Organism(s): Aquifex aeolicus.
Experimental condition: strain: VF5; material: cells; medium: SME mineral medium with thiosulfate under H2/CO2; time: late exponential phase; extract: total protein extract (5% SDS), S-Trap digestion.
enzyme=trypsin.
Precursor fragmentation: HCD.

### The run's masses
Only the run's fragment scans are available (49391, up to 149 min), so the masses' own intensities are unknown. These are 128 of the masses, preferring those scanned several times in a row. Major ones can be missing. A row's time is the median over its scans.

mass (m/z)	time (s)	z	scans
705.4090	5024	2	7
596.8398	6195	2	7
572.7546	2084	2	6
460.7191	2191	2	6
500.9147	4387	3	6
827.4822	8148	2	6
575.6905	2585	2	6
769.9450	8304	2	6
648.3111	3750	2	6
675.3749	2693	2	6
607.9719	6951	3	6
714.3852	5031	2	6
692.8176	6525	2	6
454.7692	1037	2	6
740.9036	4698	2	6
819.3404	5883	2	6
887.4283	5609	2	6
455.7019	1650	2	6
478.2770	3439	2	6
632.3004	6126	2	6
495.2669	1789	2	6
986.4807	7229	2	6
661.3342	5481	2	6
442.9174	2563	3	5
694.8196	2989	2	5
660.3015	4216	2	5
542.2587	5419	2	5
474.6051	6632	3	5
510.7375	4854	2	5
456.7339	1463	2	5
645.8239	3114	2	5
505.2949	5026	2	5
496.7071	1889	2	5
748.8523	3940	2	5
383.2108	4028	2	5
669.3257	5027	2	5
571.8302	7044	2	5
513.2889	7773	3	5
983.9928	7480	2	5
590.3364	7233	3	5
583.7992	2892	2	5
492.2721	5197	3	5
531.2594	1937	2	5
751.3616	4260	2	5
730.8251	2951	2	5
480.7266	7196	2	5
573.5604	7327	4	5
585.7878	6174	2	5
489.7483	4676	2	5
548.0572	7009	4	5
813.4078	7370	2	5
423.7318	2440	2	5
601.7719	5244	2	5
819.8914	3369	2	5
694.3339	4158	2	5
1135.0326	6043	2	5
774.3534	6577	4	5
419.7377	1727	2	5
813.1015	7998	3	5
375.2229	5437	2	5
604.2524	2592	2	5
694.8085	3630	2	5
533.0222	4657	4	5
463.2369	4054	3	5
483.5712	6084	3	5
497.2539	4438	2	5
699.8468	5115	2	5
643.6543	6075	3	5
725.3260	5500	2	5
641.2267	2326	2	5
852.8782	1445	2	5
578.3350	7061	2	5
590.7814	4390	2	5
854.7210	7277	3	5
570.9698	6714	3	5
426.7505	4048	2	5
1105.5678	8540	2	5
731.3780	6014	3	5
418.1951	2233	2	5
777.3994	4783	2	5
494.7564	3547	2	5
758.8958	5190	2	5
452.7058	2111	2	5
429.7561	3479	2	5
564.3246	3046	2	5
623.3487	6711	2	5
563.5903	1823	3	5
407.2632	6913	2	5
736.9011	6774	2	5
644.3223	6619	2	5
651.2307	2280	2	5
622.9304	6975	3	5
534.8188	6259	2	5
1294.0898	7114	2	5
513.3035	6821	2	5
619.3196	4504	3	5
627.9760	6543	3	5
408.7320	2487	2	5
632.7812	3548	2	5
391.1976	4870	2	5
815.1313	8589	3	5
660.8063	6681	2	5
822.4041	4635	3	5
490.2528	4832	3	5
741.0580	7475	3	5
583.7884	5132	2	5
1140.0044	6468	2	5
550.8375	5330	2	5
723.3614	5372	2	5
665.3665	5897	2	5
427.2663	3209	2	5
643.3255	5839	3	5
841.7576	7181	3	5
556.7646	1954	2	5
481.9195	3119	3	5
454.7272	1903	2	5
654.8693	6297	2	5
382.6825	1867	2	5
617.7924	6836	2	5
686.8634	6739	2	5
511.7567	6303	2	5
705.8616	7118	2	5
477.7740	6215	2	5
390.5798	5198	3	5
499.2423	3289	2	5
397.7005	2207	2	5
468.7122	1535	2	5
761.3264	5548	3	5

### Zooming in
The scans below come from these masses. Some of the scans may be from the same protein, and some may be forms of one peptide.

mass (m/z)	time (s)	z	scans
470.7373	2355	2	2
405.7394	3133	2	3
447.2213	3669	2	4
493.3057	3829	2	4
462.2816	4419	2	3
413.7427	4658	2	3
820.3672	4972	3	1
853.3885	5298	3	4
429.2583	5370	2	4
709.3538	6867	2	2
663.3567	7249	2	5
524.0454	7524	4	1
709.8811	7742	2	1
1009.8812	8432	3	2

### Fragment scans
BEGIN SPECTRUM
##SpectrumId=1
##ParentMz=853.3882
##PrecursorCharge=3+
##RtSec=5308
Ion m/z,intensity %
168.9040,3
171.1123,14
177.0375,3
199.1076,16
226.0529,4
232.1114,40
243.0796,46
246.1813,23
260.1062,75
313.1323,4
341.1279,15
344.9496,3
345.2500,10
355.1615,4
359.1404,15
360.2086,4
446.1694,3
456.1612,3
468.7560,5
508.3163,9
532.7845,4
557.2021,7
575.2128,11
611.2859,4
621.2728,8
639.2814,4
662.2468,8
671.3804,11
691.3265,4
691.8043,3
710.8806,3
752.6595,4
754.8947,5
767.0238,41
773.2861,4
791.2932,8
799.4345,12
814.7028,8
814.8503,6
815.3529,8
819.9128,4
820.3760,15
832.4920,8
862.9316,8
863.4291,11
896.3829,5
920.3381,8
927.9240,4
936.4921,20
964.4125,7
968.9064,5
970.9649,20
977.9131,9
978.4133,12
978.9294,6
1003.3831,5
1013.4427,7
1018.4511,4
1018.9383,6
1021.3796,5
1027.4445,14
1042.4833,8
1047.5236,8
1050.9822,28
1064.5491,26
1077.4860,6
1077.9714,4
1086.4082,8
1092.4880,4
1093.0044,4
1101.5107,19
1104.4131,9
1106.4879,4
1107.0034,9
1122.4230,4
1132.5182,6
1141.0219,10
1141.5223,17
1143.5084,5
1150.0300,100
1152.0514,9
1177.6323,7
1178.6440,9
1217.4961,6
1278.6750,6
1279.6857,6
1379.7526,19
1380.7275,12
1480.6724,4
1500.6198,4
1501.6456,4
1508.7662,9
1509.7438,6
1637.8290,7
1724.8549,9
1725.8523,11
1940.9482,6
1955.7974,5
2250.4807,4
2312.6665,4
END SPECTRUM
Peptide call: VC[Carbamidomethyl]PTC[Carbamidomethyl]SESEETTIQHQYYVVK (prob. 0.99)
Ion assignments: y19++ at 1150.0300 | b2 at 260.1062 | y19+++ at 767.0238 | a2 at 232.1114 | y17++ at 1050.9822 | y8 at 1064.5491 | y2 at 246.1813 | y7 at 936.4921 | y16++ at 970.9649 | y18++ at 1101.5107 | y11 at 1379.7526 | y19-NH3++ at 1141.5223 | int(PT) at 199.1076 | int(C[Carbamidomethyl]PT-H2O) at 341.1279 | int(C[Carbamidomethyl]PT) at 359.1404 | int(PT-CO) at 171.1123 | y6 at 799.4345 | y14++ iso1 at 863.4291 | int(PTC[Carbamidomethyl]SE) at 575.2128 | y14 iso1 at 1725.8523 | y5 at 671.3804 | y19-H2O++ at 1141.0219 | y3 at 345.2500 | y4 at 508.3163 | y14 at 1724.8549 | y12 at 1508.7662 | y9 iso1 at 1178.6440 | y8-NH3 at 1047.5236 | y14++ at 862.9316 | int(PTC[Carbamidomethyl]SES) at 662.2468 | y17-NH3++ at 1042.4833 | y13 at 1637.8290 | y9 at 1177.6323 | y16 at 1940.9482 | y10 iso1 at 1279.6857 | y10 at 1278.6750 | y7++ at 468.7560 | y12++ at 754.8947 | y18-NH3++ at 1093.0044 | y8++ at 532.7845 | y18-H2O++ at 1092.4880 | int(PTC[Carbamidomethyl]S) at 446.1694

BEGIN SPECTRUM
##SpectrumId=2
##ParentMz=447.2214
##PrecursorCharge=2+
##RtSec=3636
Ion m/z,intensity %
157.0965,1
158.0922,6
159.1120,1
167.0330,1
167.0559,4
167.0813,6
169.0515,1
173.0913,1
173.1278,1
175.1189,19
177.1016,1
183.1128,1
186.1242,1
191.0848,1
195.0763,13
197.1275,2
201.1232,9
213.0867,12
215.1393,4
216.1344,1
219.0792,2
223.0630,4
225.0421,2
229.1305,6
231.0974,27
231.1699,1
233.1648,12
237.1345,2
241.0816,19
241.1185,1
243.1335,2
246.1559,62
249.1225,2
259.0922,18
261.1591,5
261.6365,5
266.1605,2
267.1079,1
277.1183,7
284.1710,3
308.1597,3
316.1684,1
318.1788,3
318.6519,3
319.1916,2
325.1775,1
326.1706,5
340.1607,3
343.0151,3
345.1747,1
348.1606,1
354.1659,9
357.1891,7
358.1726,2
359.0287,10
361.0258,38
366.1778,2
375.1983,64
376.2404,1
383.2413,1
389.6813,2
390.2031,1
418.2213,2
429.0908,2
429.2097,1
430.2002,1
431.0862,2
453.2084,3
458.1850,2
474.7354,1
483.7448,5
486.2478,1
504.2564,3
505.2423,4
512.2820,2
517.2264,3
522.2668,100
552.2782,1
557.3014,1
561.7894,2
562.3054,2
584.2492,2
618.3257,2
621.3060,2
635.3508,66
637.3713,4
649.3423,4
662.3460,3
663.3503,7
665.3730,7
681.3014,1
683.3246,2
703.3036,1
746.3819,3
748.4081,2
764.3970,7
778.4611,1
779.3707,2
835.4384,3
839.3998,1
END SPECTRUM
Peptide call: EELFEAR (prob. 0.99)
Ion assignments: y4 at 522.2668 | y5 at 635.3508 | y3 at 375.1983 | y2 at 246.1559 | a2 at 231.0974 | b2-H2O at 241.0816 | y1 at 175.1189 | b2 at 259.0922 | int(LF-CO) at 233.1648 | b3-H2O at 354.1659 | int(FE) at 277.1183 | y3-H2O at 357.1891 | y6 at 764.3970 | y2-NH3 at 229.1305 | y1-NH3 at 158.0922 | y4++ at 261.6365 | int(LF) at 261.1591 | int(EL-CO) at 215.1393 | y4-NH3 at 505.2423 | y4-H2O at 504.2564 | y6-H2O at 746.3819 | y5++ at 318.1788 | int(FE-CO) at 249.1225 | int(EL) at 243.1335 | y3-NH3 at 358.1726 | y5-NH3 at 618.3257 | int(ELF) at 390.2031

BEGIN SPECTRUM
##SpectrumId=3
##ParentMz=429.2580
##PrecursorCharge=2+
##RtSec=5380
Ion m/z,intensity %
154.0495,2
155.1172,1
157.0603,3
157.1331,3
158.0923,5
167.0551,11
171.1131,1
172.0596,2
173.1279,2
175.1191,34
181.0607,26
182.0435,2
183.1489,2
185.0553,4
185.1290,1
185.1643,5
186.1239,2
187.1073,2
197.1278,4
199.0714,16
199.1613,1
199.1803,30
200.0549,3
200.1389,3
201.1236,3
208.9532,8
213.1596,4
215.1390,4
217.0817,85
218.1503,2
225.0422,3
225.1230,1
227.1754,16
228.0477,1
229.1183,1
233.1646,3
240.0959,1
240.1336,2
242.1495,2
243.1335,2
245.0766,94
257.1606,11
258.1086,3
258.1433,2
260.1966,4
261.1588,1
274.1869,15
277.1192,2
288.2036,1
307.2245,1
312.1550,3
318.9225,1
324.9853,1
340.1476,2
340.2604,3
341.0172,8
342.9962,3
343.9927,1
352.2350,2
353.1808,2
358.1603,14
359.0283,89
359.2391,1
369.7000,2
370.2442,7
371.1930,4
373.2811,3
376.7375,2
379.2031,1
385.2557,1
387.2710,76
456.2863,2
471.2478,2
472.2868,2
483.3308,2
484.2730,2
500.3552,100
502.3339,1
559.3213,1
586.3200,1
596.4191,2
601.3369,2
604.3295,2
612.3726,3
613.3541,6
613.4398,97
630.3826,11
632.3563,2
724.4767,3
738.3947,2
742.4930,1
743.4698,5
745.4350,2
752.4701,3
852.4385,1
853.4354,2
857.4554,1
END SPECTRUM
Peptide call: DELILVR (prob. 0.99)
Ion assignments: y4 at 500.3552 | y5 at 613.4398 | b2 at 245.0766 | a2 at 217.0817 | y3 at 387.2710 | y1 at 175.1191 | int(LI-CO) at 199.1803 | int(LI) at 227.1754 | y2 at 274.1869 | b3 at 358.1603 | y2-NH3 at 257.1606 | y3-NH3 at 370.2442 | y1-NH3 at 158.0923 | int(LV-CO) at 185.1643 | int(LV) at 213.1596 | int(EL-CO) at 215.1390 | y6-H2O at 724.4767 | int(LIL) at 340.2604 | y4-NH3 at 483.3308 | int(EL) at 243.1335 | y5-NH3 at 596.4191 | b3-H2O at 340.1476 | b4 at 471.2478 | y5++ at 307.2245 | int(EL-H2O) at 225.1230

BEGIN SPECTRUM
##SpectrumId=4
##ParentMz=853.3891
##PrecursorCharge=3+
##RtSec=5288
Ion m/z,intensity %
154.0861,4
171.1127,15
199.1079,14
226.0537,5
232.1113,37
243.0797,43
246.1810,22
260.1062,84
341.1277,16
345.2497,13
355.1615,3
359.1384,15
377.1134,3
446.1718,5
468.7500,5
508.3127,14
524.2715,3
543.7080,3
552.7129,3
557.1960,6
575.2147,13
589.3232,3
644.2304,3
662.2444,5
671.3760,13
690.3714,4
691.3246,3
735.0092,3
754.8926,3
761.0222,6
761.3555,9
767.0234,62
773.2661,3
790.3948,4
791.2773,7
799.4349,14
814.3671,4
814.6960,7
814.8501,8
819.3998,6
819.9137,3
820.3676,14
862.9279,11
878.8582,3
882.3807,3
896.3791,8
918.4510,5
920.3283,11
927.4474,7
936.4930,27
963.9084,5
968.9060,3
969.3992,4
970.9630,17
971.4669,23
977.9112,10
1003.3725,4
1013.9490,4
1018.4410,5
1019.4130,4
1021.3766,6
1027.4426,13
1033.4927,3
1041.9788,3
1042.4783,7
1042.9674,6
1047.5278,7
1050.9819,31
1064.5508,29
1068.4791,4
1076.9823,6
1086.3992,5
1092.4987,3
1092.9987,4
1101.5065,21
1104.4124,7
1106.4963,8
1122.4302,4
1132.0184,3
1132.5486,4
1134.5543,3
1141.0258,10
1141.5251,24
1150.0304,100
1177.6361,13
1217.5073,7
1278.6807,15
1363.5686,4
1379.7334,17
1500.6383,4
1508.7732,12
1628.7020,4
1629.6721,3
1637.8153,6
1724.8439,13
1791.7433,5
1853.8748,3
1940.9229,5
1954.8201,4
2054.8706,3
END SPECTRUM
The same precursor as scan 1 and at about the same time. The peaks in common include that scan's y14, y14++, y16, y16++, y17++, y18++, y19++ and y19+++.
Peptide call: VC[Carbamidomethyl]PTC[Carbamidomethyl]SESEETTIQHQYYVVK (prob. 0.99)
Ion assignments: y19++ at 1150.0304 | b2 at 260.1062 | y19+++ at 767.0234 | a2 at 232.1113 | y17++ at 1050.9819 | y8 at 1064.5508 | y7 at 936.4930 | y19-NH3++ at 1141.5251 | y16++ iso1 at 971.4669 | y2 at 246.1810 | y18++ at 1101.5065 | y16++ at 970.9630 | y11 at 1379.7334 | int(C[Carbamidomethyl]PT-H2O) at 341.1277 | y10 at 1278.6807 | int(PT-CO) at 171.1127 | int(C[Carbamidomethyl]PT) at 359.1384 | y6 at 799.4349 | y20+++ at 820.3676 | int(PT) at 199.1079 | y4 at 508.3127 | y14 at 1724.8439 | int(PTC[Carbamidomethyl]SE) at 575.2147 | y9 at 1177.6361 | y3 at 345.2497 | y5 at 671.3760 | y12 at 1508.7732 | y14++ at 862.9279 | y19-H2O++ at 1141.0258 | y8-NH3 at 1047.5278 | y15++ at 927.4474 | y17-H2O++ iso1 at 1042.4783 | y13 at 1637.8153 | y15-H2O++ at 918.4510 | int(PTC[Carbamidomethyl]S) at 446.1718 | int(PTC[Carbamidomethyl]SES) at 662.2444 | y16 at 1940.9229 | y7++ at 468.7500 | y18-NH3++ at 1092.9987 | y11++ at 690.3714 | y17-H2O++ at 1041.9788 | y15 at 1853.8748 | int(C[Carbamidomethyl]SE) at 377.1134 | y12++ at 754.8926 | y9++ at 589.3232 | y18-H2O++ at 1092.4987 | y8-NH3++ at 524.2715

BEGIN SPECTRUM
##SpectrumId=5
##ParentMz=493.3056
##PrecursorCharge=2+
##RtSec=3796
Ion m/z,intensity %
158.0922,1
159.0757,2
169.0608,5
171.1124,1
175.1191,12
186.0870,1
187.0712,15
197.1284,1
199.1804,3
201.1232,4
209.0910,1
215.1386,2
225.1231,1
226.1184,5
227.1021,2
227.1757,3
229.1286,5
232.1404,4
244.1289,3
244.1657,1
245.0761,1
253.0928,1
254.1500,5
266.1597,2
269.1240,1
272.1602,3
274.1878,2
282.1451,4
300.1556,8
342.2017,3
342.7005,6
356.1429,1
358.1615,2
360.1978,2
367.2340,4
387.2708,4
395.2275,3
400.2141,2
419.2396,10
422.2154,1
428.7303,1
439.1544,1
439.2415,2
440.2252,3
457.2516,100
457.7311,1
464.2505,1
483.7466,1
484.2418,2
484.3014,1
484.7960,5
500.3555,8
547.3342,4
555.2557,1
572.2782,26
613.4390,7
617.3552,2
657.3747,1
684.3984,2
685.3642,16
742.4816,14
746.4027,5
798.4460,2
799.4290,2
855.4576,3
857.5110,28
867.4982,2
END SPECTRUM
Relative to scan 3, the neutral mass is about 128.10 Da heavier. Recurring here: that scan's y1, y2, y3, y4 and y5.
Peptide call: KDELILVR (prob. 0.99)
Ion assignments: y7 at 857.5110 | y6 at 742.4816 | y1 at 175.1191 | y4 at 500.3555 | y5 at 613.4390 | b2-H2O at 226.1184 | prec-NH3++ at 484.7960 | y3 at 387.2708 | b2 at 244.1289 | y2 at 274.1878 | b2-NH3 at 227.1021 | int(DEL) at 358.1615 | prec-H2O++ at 484.3014 | y1-NH3 at 158.0922 | b3-NH3 at 356.1429

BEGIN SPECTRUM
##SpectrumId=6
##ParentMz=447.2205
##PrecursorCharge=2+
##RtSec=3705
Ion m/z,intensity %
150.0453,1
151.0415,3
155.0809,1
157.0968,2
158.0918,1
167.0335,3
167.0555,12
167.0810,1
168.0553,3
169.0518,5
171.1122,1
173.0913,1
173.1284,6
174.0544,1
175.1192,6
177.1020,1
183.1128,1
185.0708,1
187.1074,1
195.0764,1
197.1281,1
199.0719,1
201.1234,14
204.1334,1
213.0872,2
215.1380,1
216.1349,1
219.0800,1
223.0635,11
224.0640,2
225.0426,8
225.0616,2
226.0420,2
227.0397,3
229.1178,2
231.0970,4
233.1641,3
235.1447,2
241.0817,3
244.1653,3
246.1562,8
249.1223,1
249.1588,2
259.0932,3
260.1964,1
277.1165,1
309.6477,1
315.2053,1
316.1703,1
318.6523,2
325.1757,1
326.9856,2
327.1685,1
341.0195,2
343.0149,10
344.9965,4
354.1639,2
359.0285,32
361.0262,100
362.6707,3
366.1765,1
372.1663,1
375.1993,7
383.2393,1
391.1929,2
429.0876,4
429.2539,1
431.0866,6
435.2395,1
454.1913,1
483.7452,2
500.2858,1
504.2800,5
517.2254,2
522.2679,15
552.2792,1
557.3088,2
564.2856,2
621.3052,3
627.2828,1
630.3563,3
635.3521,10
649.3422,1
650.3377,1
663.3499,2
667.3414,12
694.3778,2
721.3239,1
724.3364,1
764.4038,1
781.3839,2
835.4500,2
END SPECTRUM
The same precursor as scan 2. The peaks in common include that scan's b2, y1, y2, y3, y4 and y5.
Peptide call: EELFEAR (prob. 0.99)
Ion assignments: y4 at 522.2679 | y5 at 635.3521 | y2 at 246.1562 | y3 at 375.1993 | y1 at 175.1192 | a2 at 231.0970 | b2 at 259.0932 | b2-H2O at 241.0817 | b3-H2O at 354.1639 | y1-NH3 at 158.0918

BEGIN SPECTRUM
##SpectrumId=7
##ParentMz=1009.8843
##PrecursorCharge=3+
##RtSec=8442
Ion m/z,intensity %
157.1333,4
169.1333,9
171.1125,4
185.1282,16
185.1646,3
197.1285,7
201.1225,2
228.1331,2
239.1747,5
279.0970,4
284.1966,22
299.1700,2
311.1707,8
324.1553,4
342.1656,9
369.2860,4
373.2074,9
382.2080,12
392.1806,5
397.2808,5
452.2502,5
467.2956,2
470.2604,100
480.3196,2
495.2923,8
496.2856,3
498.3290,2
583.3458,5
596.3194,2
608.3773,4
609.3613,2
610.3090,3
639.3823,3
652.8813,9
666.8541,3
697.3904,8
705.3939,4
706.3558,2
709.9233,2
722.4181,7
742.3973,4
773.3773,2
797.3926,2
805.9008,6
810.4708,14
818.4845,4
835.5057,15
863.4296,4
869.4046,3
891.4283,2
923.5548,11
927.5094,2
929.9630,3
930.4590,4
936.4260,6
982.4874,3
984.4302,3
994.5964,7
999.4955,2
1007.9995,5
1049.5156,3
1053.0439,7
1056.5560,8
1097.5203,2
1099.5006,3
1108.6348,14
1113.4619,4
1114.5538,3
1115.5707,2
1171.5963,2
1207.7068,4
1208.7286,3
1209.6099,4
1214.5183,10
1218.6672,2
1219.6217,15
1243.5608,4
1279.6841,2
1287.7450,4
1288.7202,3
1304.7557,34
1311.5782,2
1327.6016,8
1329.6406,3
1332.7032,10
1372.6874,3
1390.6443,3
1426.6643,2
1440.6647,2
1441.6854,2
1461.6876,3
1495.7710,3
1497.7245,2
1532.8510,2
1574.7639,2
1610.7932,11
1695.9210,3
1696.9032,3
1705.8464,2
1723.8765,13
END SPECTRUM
Peptide call: IAVITEDGKEYIYDLPVNAILNIPPEK (prob. 0.99)
Ion assignments: y4 at 470.2604 | y12 at 1304.7557 | b3 at 284.1966 | b2 at 185.1282 | b11 at 1219.6217 | y7 at 810.4708 | y10 at 1108.6348 | b15 at 1723.8765 | int(PVNA) at 382.2080 | b14 at 1610.7932 | y8 at 923.5548 | b12 at 1332.7032 | y12++ at 652.8813 | y3 at 373.2074 | int(PV-CO) at 169.1333 | b10 at 1056.5560 | int(PVNAI) at 495.2923 | int(PVN) at 311.1707 | y6 at 697.3904 | b19++ at 1053.0439 | int(PV) at 197.1285 | y9 at 994.5964 | b14++ at 805.9008 | y4-H2O at 452.2502 | y5 at 583.3458 | b4 at 397.2808 | int(IYD) at 392.1806 | a4 at 369.2860 | y11 at 1207.7068 | a2 at 157.1333 | int(PPE) at 324.1553 | int(YD) at 279.0970 | int(AV) at 171.1125 | int(PVNAIL) at 608.3773 | b7 at 742.3973 | b11++ at 610.3090 | y15 at 1695.9210 | b12++ at 666.8541 | b13 at 1495.7710 | b5 at 498.3290 | b6-H2O at 609.3613 | b5-H2O at 480.3196 | int(NAI) at 299.1700 | b9 at 927.5094 | int(LN) at 228.1331 | b23++ at 1279.6841 | b14-NH3++ at 797.3926

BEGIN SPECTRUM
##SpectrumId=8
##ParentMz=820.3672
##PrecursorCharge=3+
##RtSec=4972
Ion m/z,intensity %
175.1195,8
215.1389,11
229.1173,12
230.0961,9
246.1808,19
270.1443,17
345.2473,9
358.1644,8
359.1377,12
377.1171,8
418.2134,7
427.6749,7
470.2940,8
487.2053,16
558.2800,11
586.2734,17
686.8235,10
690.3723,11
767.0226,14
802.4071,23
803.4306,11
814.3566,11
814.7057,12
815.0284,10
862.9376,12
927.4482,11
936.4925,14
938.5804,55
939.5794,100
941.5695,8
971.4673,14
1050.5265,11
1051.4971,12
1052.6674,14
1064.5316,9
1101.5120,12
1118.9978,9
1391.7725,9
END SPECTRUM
Relative to scan 1, this peptide measures about 99.06 Da lighter. Shared peaks include scan 1's y2, y3, y7, y8, y14++, y18++ and y19+++.
Peptide call: C[Carbamidomethyl]PTC[Carbamidomethyl]SESEETTIQHQYYVVK (prob. 0.90)
Ion assignments: y2 at 246.1808 | y7 at 936.4925 | y19+++ at 767.0226 | y18++ at 1101.5120 | b3 at 359.1377 | y14++ at 862.9376 | prec-NH3+++ at 814.7057 | y15++ at 927.4482 | y11++ at 690.3723 | prec-H2O+++ at 814.3566 | y8 at 1064.5316 | y3 at 345.2473 | a2 at 230.0961

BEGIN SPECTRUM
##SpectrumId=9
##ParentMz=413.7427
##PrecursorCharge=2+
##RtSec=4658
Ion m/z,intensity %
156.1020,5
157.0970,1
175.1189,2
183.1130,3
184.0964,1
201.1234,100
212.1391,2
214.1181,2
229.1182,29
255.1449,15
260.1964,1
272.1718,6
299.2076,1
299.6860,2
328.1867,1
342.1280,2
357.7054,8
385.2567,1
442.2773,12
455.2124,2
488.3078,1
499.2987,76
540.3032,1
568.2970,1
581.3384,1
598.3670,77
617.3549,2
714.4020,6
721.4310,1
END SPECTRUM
Peptide call: DIVGGLPR (prob. 0.99)
Ion assignments: a2 at 201.1234 | y6 at 598.3670 | y5 at 499.2987 | b2 at 229.1182 | y2-NH3 at 255.1449 | y4 at 442.2773 | y2 at 272.1718 | y1 at 175.1189 | y6++ at 299.6860 | int(VGG) at 214.1181 | int(VG) at 157.0970 | b3 at 328.1867 | y3 at 385.2567 | y6-NH3 at 581.3384

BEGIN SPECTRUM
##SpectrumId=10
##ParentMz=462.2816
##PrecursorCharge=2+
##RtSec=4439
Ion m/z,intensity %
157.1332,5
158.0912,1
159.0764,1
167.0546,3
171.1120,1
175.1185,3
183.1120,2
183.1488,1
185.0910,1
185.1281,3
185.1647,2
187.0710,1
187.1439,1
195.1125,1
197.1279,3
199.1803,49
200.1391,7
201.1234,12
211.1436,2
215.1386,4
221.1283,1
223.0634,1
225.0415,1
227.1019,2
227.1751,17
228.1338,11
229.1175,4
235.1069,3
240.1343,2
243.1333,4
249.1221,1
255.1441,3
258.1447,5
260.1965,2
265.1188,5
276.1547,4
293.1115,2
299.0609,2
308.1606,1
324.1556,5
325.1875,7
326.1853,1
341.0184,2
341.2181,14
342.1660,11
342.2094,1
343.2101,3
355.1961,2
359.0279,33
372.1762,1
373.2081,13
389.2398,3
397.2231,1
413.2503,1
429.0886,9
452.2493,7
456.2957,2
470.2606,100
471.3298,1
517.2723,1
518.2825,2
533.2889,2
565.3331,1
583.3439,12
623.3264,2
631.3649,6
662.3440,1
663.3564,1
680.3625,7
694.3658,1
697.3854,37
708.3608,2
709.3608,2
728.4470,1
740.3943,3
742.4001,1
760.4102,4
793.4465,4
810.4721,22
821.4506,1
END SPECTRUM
Peptide call: ILNLPPEK (prob. 0.50); else ILNIPPEK (prob. 0.50)
The I/L forms fit the peaks equally well.
Ion assignments for the leading candidate: y4 at 470.2606 | a2 at 199.1803 | y6 at 697.3854 | y7 at 810.4721 | b2 at 227.1751 | b3 at 341.2181 | y3 at 373.2081 | y5 at 583.3439 | int(LN) at 228.1338 | y6-NH3 at 680.3625 | int(NLP) at 325.1875 | y4-H2O at 452.2493 | int(LN-CO) at 200.1391 | int(PPE) at 324.1556 | y2-H2O at 258.1447 | y2 at 276.1547 | y7-NH3 at 793.4465 | int(PE) at 227.1019 | int(LP) at 211.1436 | y3-H2O at 355.1961 | int(PP) at 195.1125 | y5-H2O at 565.3331 | y7-NH3++ at 397.2231 | int(LP-CO) at 183.1488

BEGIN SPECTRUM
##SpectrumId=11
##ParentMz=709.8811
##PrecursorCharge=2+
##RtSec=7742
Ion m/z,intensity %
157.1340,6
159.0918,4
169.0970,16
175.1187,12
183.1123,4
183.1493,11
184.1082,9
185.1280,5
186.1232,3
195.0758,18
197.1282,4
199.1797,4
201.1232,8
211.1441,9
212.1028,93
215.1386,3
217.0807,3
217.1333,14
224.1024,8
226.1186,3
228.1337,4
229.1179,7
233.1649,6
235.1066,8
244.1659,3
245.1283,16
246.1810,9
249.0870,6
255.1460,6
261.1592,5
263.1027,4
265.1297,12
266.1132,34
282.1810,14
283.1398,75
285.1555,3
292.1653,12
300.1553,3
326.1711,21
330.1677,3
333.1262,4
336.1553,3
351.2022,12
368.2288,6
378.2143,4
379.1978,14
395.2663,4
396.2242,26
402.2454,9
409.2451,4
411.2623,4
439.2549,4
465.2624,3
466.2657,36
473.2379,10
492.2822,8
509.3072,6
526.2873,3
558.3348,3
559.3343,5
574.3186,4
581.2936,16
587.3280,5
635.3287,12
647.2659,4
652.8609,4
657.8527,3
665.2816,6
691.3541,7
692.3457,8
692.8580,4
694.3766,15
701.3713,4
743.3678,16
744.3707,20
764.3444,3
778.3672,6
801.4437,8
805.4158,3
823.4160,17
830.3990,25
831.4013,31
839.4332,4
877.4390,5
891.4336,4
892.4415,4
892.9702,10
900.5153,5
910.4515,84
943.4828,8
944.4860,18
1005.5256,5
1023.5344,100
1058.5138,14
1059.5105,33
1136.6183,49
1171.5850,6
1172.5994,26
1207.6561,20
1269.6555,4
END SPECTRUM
Peptide call: NPAILSEIDGYVK (prob. 0.99)
Ion assignments: y9 at 1023.5344 | b2 at 212.1028 | y8 at 910.4515 | b3 at 283.1398 | y10 at 1136.6183 | y4 at 466.2657 | b3-NH3 at 266.1132 | b4 at 396.2242 | y11 at 1207.6561 | b2-NH3 at 195.0758 | y7 at 823.4160 | int(PA) at 169.0970 | y5 at 581.2936 | y6 at 694.3766 | b4-NH3 at 379.1978 | int(PAI) at 282.1810 | b3-H2O at 265.1297 | y2 at 246.1810 | a2 at 184.1082 | int(LS) at 201.1232 | b5-NH3 at 492.2822 | int(ID) at 229.1179 | int(AI-CO) at 157.1340 | a3 at 255.1460 | a4 at 368.2288 | b5 at 509.3072 | int(AI) at 185.1280 | y9-H2O at 1005.5256 | y3 at 409.2451 | int(LS-H2O) at 183.1123 | prec-NH3++ at 701.3713 | y8-H2O at 892.4415 | y12++ at 652.8609 | b4-H2O at 378.2143 | int(PAIL) at 395.2663 | int(SE) at 217.0807 | int(LSE) at 330.1677 | y7-H2O at 805.4158
Probably co-isolated: FPLDISPEDLNR, charge 2, m/z 708.36; its peaks: y1 at 175.1187 | b2 at 245.1283 | y3 at 402.2454 | b4 at 473.2379 | y6 at 743.3678 | y7 at 830.3990 | y8 at 943.4828 | y9 at 1058.5138

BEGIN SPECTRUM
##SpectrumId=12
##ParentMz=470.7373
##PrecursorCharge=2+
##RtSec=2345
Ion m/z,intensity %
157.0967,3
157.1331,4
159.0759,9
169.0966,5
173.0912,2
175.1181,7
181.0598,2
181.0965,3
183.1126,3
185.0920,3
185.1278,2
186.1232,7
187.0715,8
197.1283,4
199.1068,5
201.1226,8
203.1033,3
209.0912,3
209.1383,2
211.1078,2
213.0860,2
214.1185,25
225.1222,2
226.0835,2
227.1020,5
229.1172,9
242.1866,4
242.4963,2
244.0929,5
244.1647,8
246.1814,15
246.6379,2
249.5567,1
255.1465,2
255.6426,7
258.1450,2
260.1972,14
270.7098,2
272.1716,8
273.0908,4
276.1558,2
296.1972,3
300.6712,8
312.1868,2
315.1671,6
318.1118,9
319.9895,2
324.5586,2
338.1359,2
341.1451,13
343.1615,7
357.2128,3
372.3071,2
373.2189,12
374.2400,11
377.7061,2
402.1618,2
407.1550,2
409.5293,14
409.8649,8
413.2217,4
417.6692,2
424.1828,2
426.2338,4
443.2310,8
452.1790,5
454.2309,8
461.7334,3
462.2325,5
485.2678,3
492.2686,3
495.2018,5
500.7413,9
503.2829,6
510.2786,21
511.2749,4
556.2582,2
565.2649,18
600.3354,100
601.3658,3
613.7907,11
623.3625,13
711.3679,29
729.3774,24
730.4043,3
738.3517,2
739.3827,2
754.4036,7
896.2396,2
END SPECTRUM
Peptide call: DAMLHTPR (prob. 0.99)
Ion assignments: y4 at 510.2786 | y5 at 623.3625 | y3 at 373.2189 | a2 at 159.0759 | b3 at 318.1118 | y2 at 272.1716 | b2 at 187.0715 | y4++ at 255.6426 | y1 at 175.1181 | y6 at 754.4036 | y7++ at 413.2217 | y4-H2O at 492.2686 | prec-H2O++ at 461.7334 | y6++ at 377.7061 | y4-H2O++ at 246.6379 | y5++ at 312.1868 | y2-NH3 at 255.1465

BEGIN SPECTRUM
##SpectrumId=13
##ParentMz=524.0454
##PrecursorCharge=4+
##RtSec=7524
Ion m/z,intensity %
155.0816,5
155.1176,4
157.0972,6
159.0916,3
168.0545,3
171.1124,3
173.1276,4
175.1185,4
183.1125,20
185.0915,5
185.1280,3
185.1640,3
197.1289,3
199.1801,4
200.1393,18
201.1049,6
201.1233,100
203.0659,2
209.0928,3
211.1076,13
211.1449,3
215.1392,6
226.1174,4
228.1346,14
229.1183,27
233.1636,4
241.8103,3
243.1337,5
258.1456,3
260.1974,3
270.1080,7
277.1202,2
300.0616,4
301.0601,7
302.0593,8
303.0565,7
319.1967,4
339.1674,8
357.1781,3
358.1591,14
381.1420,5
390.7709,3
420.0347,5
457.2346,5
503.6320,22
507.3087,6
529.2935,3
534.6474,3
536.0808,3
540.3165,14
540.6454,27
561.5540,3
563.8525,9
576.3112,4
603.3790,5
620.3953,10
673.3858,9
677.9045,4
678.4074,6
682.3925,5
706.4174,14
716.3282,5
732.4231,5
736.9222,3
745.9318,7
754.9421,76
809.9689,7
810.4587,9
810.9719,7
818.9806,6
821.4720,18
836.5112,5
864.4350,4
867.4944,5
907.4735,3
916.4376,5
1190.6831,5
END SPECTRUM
Peptide call: DLEVQPGDILARIPKETAK (prob. 0.99)
Ion assignments: a2 at 201.1233 | y14++ at 754.9421 | b2 at 229.1183 | y14+++ at 503.6320 | y2-H2O at 200.1393 | int(VQ) at 228.1346 | y13++ at 706.4174 | b3 at 358.1591 | b2-H2O at 211.1076 | y11++ at 620.3953 | y10++ at 563.8525 | y15-NH3++ at 810.4587 | y6 at 673.3858 | int(EVQ-H2O) at 339.1674 | int(PGD) at 270.1080 | y14-H2O++ at 745.9318 | y15-H2O++ at 809.9689 | y15++ at 818.9806 | y9++ at 507.3087 | int(LE-CO) at 215.1392 | y12++ iso1 at 678.4074 | int(PG) at 155.0816 | int(LE) at 243.1337 | b4 at 457.2346 | y12++ at 677.9045 | int(QP) at 226.1174 | y3 at 319.1967 | int(KE) at 258.1456 | int(EVQ) at 357.1781 | int(IP) at 211.1449 | int(LA) at 185.1280

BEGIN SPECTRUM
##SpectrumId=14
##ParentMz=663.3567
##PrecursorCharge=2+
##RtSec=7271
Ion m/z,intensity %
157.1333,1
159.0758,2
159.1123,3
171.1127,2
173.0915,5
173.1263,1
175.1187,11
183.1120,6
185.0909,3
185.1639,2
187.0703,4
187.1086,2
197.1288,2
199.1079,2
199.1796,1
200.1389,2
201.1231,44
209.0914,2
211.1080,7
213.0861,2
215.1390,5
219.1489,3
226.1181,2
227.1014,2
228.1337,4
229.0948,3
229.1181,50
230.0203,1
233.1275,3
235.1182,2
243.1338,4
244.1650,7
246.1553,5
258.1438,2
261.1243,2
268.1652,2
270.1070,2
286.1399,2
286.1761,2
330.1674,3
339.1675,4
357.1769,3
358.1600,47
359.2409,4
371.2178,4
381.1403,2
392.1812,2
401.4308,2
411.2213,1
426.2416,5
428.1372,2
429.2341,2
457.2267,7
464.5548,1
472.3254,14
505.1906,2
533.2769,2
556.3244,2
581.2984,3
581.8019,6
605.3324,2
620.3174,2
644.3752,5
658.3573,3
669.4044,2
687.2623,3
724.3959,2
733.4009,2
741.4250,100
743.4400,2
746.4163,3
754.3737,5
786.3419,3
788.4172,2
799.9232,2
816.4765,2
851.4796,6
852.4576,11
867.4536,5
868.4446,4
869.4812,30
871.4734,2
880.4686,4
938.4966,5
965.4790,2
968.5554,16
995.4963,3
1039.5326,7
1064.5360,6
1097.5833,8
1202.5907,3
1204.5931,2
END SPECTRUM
Compared with scan 13, this peptide measures about 767.45 Da lighter. Recurring here: that scan's b2, b3 and b4. Moved by the same mass, divided by the ion's charge: scan 13's y14++ to 371.2178 (y7++ here).
Peptide call: DLEVQPGDILAR (prob. 0.99)
Ion assignments: y7 at 741.4250 | b2 at 229.1181 | b3 at 358.1600 | a2 at 201.1231 | y8 at 869.4812 | y9 at 968.5554 | y4 at 472.3254 | y8-NH3 at 852.4576 | y1 at 175.1187 | y10 at 1097.5833 | b4 at 457.2267 | b2-H2O at 211.1080 | y8-H2O at 851.4796 | int(LE-CO) at 215.1390 | y2 at 246.1553 | y8-H2O++ at 426.2416 | y6 at 644.3752 | y3 at 359.2409 | int(VQ) at 228.1337 | y7++ at 371.2178 | int(LE) at 243.1338 | int(EVQ-H2O) at 339.1675 | int(EVQ) at 357.1769 | a3 at 330.1674 | y7-NH3 at 724.3959 | a4 at 429.2341 | int(VQ-CO) at 200.1389 | int(QP) at 226.1181 | int(PGD) at 270.1070 | int(GDI) at 286.1399

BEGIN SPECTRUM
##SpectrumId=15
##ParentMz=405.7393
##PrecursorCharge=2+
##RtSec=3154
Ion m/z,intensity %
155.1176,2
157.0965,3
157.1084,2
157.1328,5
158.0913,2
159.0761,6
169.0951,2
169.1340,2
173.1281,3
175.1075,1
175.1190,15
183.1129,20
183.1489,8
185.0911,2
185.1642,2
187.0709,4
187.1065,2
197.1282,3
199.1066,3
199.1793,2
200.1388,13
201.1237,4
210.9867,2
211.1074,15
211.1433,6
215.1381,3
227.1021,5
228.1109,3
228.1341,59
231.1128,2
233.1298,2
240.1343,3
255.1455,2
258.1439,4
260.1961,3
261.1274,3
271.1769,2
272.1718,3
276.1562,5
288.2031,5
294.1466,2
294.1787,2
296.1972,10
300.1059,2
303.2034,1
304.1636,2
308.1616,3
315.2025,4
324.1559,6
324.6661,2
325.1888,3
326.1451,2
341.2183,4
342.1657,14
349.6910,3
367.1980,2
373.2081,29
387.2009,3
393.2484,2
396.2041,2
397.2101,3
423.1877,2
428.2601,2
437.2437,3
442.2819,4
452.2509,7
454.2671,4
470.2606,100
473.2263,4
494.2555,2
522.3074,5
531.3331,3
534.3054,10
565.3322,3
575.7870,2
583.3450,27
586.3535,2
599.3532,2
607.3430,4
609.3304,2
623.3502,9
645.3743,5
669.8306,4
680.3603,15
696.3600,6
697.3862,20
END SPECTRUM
Peptide call: LNLPPEK (prob. 0.50); else LNIPPEK (prob. 0.50)
The I/L forms fit the peaks equally well.
Ion assignments for the leading candidate: y4 at 470.2606 | b2 at 228.1341 | y3 at 373.2081 | y5 at 583.3450 | y6 at 697.3862 | y6-NH3 at 680.3603 | b2-NH3 at 211.1074 | a2 at 200.1388 | int(LP-CO) at 183.1489 | y4-H2O at 452.2509 | int(PPE) at 324.1559 | int(LP) at 211.1433 | y2 at 276.1562 | int(PE) at 227.1021 | y2-H2O at 258.1439 | b3 at 341.2183 | int(NLP) at 325.1888 | y5-H2O at 565.3322 | int(PE-CO) at 199.1066

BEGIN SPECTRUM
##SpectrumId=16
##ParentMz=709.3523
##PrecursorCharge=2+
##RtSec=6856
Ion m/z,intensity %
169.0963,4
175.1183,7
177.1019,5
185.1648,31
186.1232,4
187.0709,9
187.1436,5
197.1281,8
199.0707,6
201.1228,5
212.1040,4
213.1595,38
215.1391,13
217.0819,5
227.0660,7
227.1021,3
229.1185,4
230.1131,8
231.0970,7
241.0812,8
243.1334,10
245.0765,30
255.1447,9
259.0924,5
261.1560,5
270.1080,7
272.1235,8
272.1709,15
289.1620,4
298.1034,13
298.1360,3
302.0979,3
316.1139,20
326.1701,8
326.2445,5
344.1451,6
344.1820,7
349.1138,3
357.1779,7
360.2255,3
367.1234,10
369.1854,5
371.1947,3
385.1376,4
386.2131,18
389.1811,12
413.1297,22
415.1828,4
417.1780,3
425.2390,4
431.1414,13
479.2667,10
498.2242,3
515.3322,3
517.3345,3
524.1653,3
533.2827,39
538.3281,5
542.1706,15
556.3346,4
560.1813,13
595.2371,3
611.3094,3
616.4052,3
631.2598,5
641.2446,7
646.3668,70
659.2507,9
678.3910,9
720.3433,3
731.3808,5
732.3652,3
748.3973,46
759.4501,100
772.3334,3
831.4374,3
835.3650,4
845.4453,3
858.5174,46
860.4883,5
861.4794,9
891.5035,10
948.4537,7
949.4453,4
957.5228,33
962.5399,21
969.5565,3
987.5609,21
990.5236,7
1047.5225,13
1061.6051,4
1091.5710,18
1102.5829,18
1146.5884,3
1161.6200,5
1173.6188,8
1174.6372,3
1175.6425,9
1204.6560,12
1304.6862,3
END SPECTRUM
Peptide call: EDADEVIIFNPR (prob. 0.99)
Ion assignments: y6 at 759.4501 | y5 at 646.3668 | y7 at 858.5174 | y4 at 533.2827 | int(VI) at 213.1595 | int(VI-CO) at 185.1648 | b2 at 245.0765 | b4-H2O at 413.1297 | y8 at 987.5609 | b3 at 316.1139 | y3 at 386.2131 | y9 at 1102.5829 | y2 at 272.1709 | b5-H2O at 542.1706 | b5 at 560.1813 | b3-H2O at 298.1034 | b4 at 431.1414 | y2-NH3 at 255.1447 | int(DA) at 187.0709 | b6 at 659.2507 | y10 at 1173.6188 | y1 at 175.1183 | b2-H2O at 227.0660 | b6-H2O at 641.2446 | int(DEV) at 344.1451 | int(VII) at 326.2445 | a6 at 631.2598 | y3-NH3 at 369.1854 | a2 at 217.0819 | int(EV-CO) at 201.1228 | int(EV) at 229.1185 | int(NP) at 212.1040 | int(ADEV) at 415.1828 | int(DAD) at 302.0979 | y8-H2O at 969.5565 | b7 at 772.3334

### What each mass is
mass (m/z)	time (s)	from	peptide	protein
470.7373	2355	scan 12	DAMLHTPR	rpoC
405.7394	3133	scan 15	LNLPPEK (I or L uncertain)	rpoC
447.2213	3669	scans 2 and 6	EELFEAR	rpoC
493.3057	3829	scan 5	KDELILVR	rpoC
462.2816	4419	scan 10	ILNLPPEK (I or L uncertain)	rpoC
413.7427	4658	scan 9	DIVGGLPR	rpoC
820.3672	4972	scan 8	C[Carbamidomethyl]PTC[Carbamidomethyl]SESEETTIQHQYYVVK	rpoC
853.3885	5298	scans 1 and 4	VC[Carbamidomethyl]PTC[Carbamidomethyl]SESEETTIQHQYYVVK	rpoC
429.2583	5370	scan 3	DELILVR	rpoC
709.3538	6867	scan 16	EDADEVIIFNPR	rpoC
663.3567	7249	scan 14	DLEVQPGDILAR	rpoC
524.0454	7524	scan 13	DLEVQPGDILARIPKETAK	rpoC
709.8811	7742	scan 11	NPAILSEIDGYVK	rpoC
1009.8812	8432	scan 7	IAVITEDGKEYIYDLPVNAILNIPPEK	rpoC

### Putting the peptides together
- Scans 1, 2, 3, 4, 5, 6, 7, 8, 9, 10, 11, 12, 13, 14, 15 and 16: 14 peptides of DNA-directed RNA polymerase subunit beta' (rpoC, O67763). These scans cover residues 1182-1216, 1223-1262, 1265-1272, 1274-1280, 1284-1296, 1299-1310 and 1321-1328 of its 1574 residues.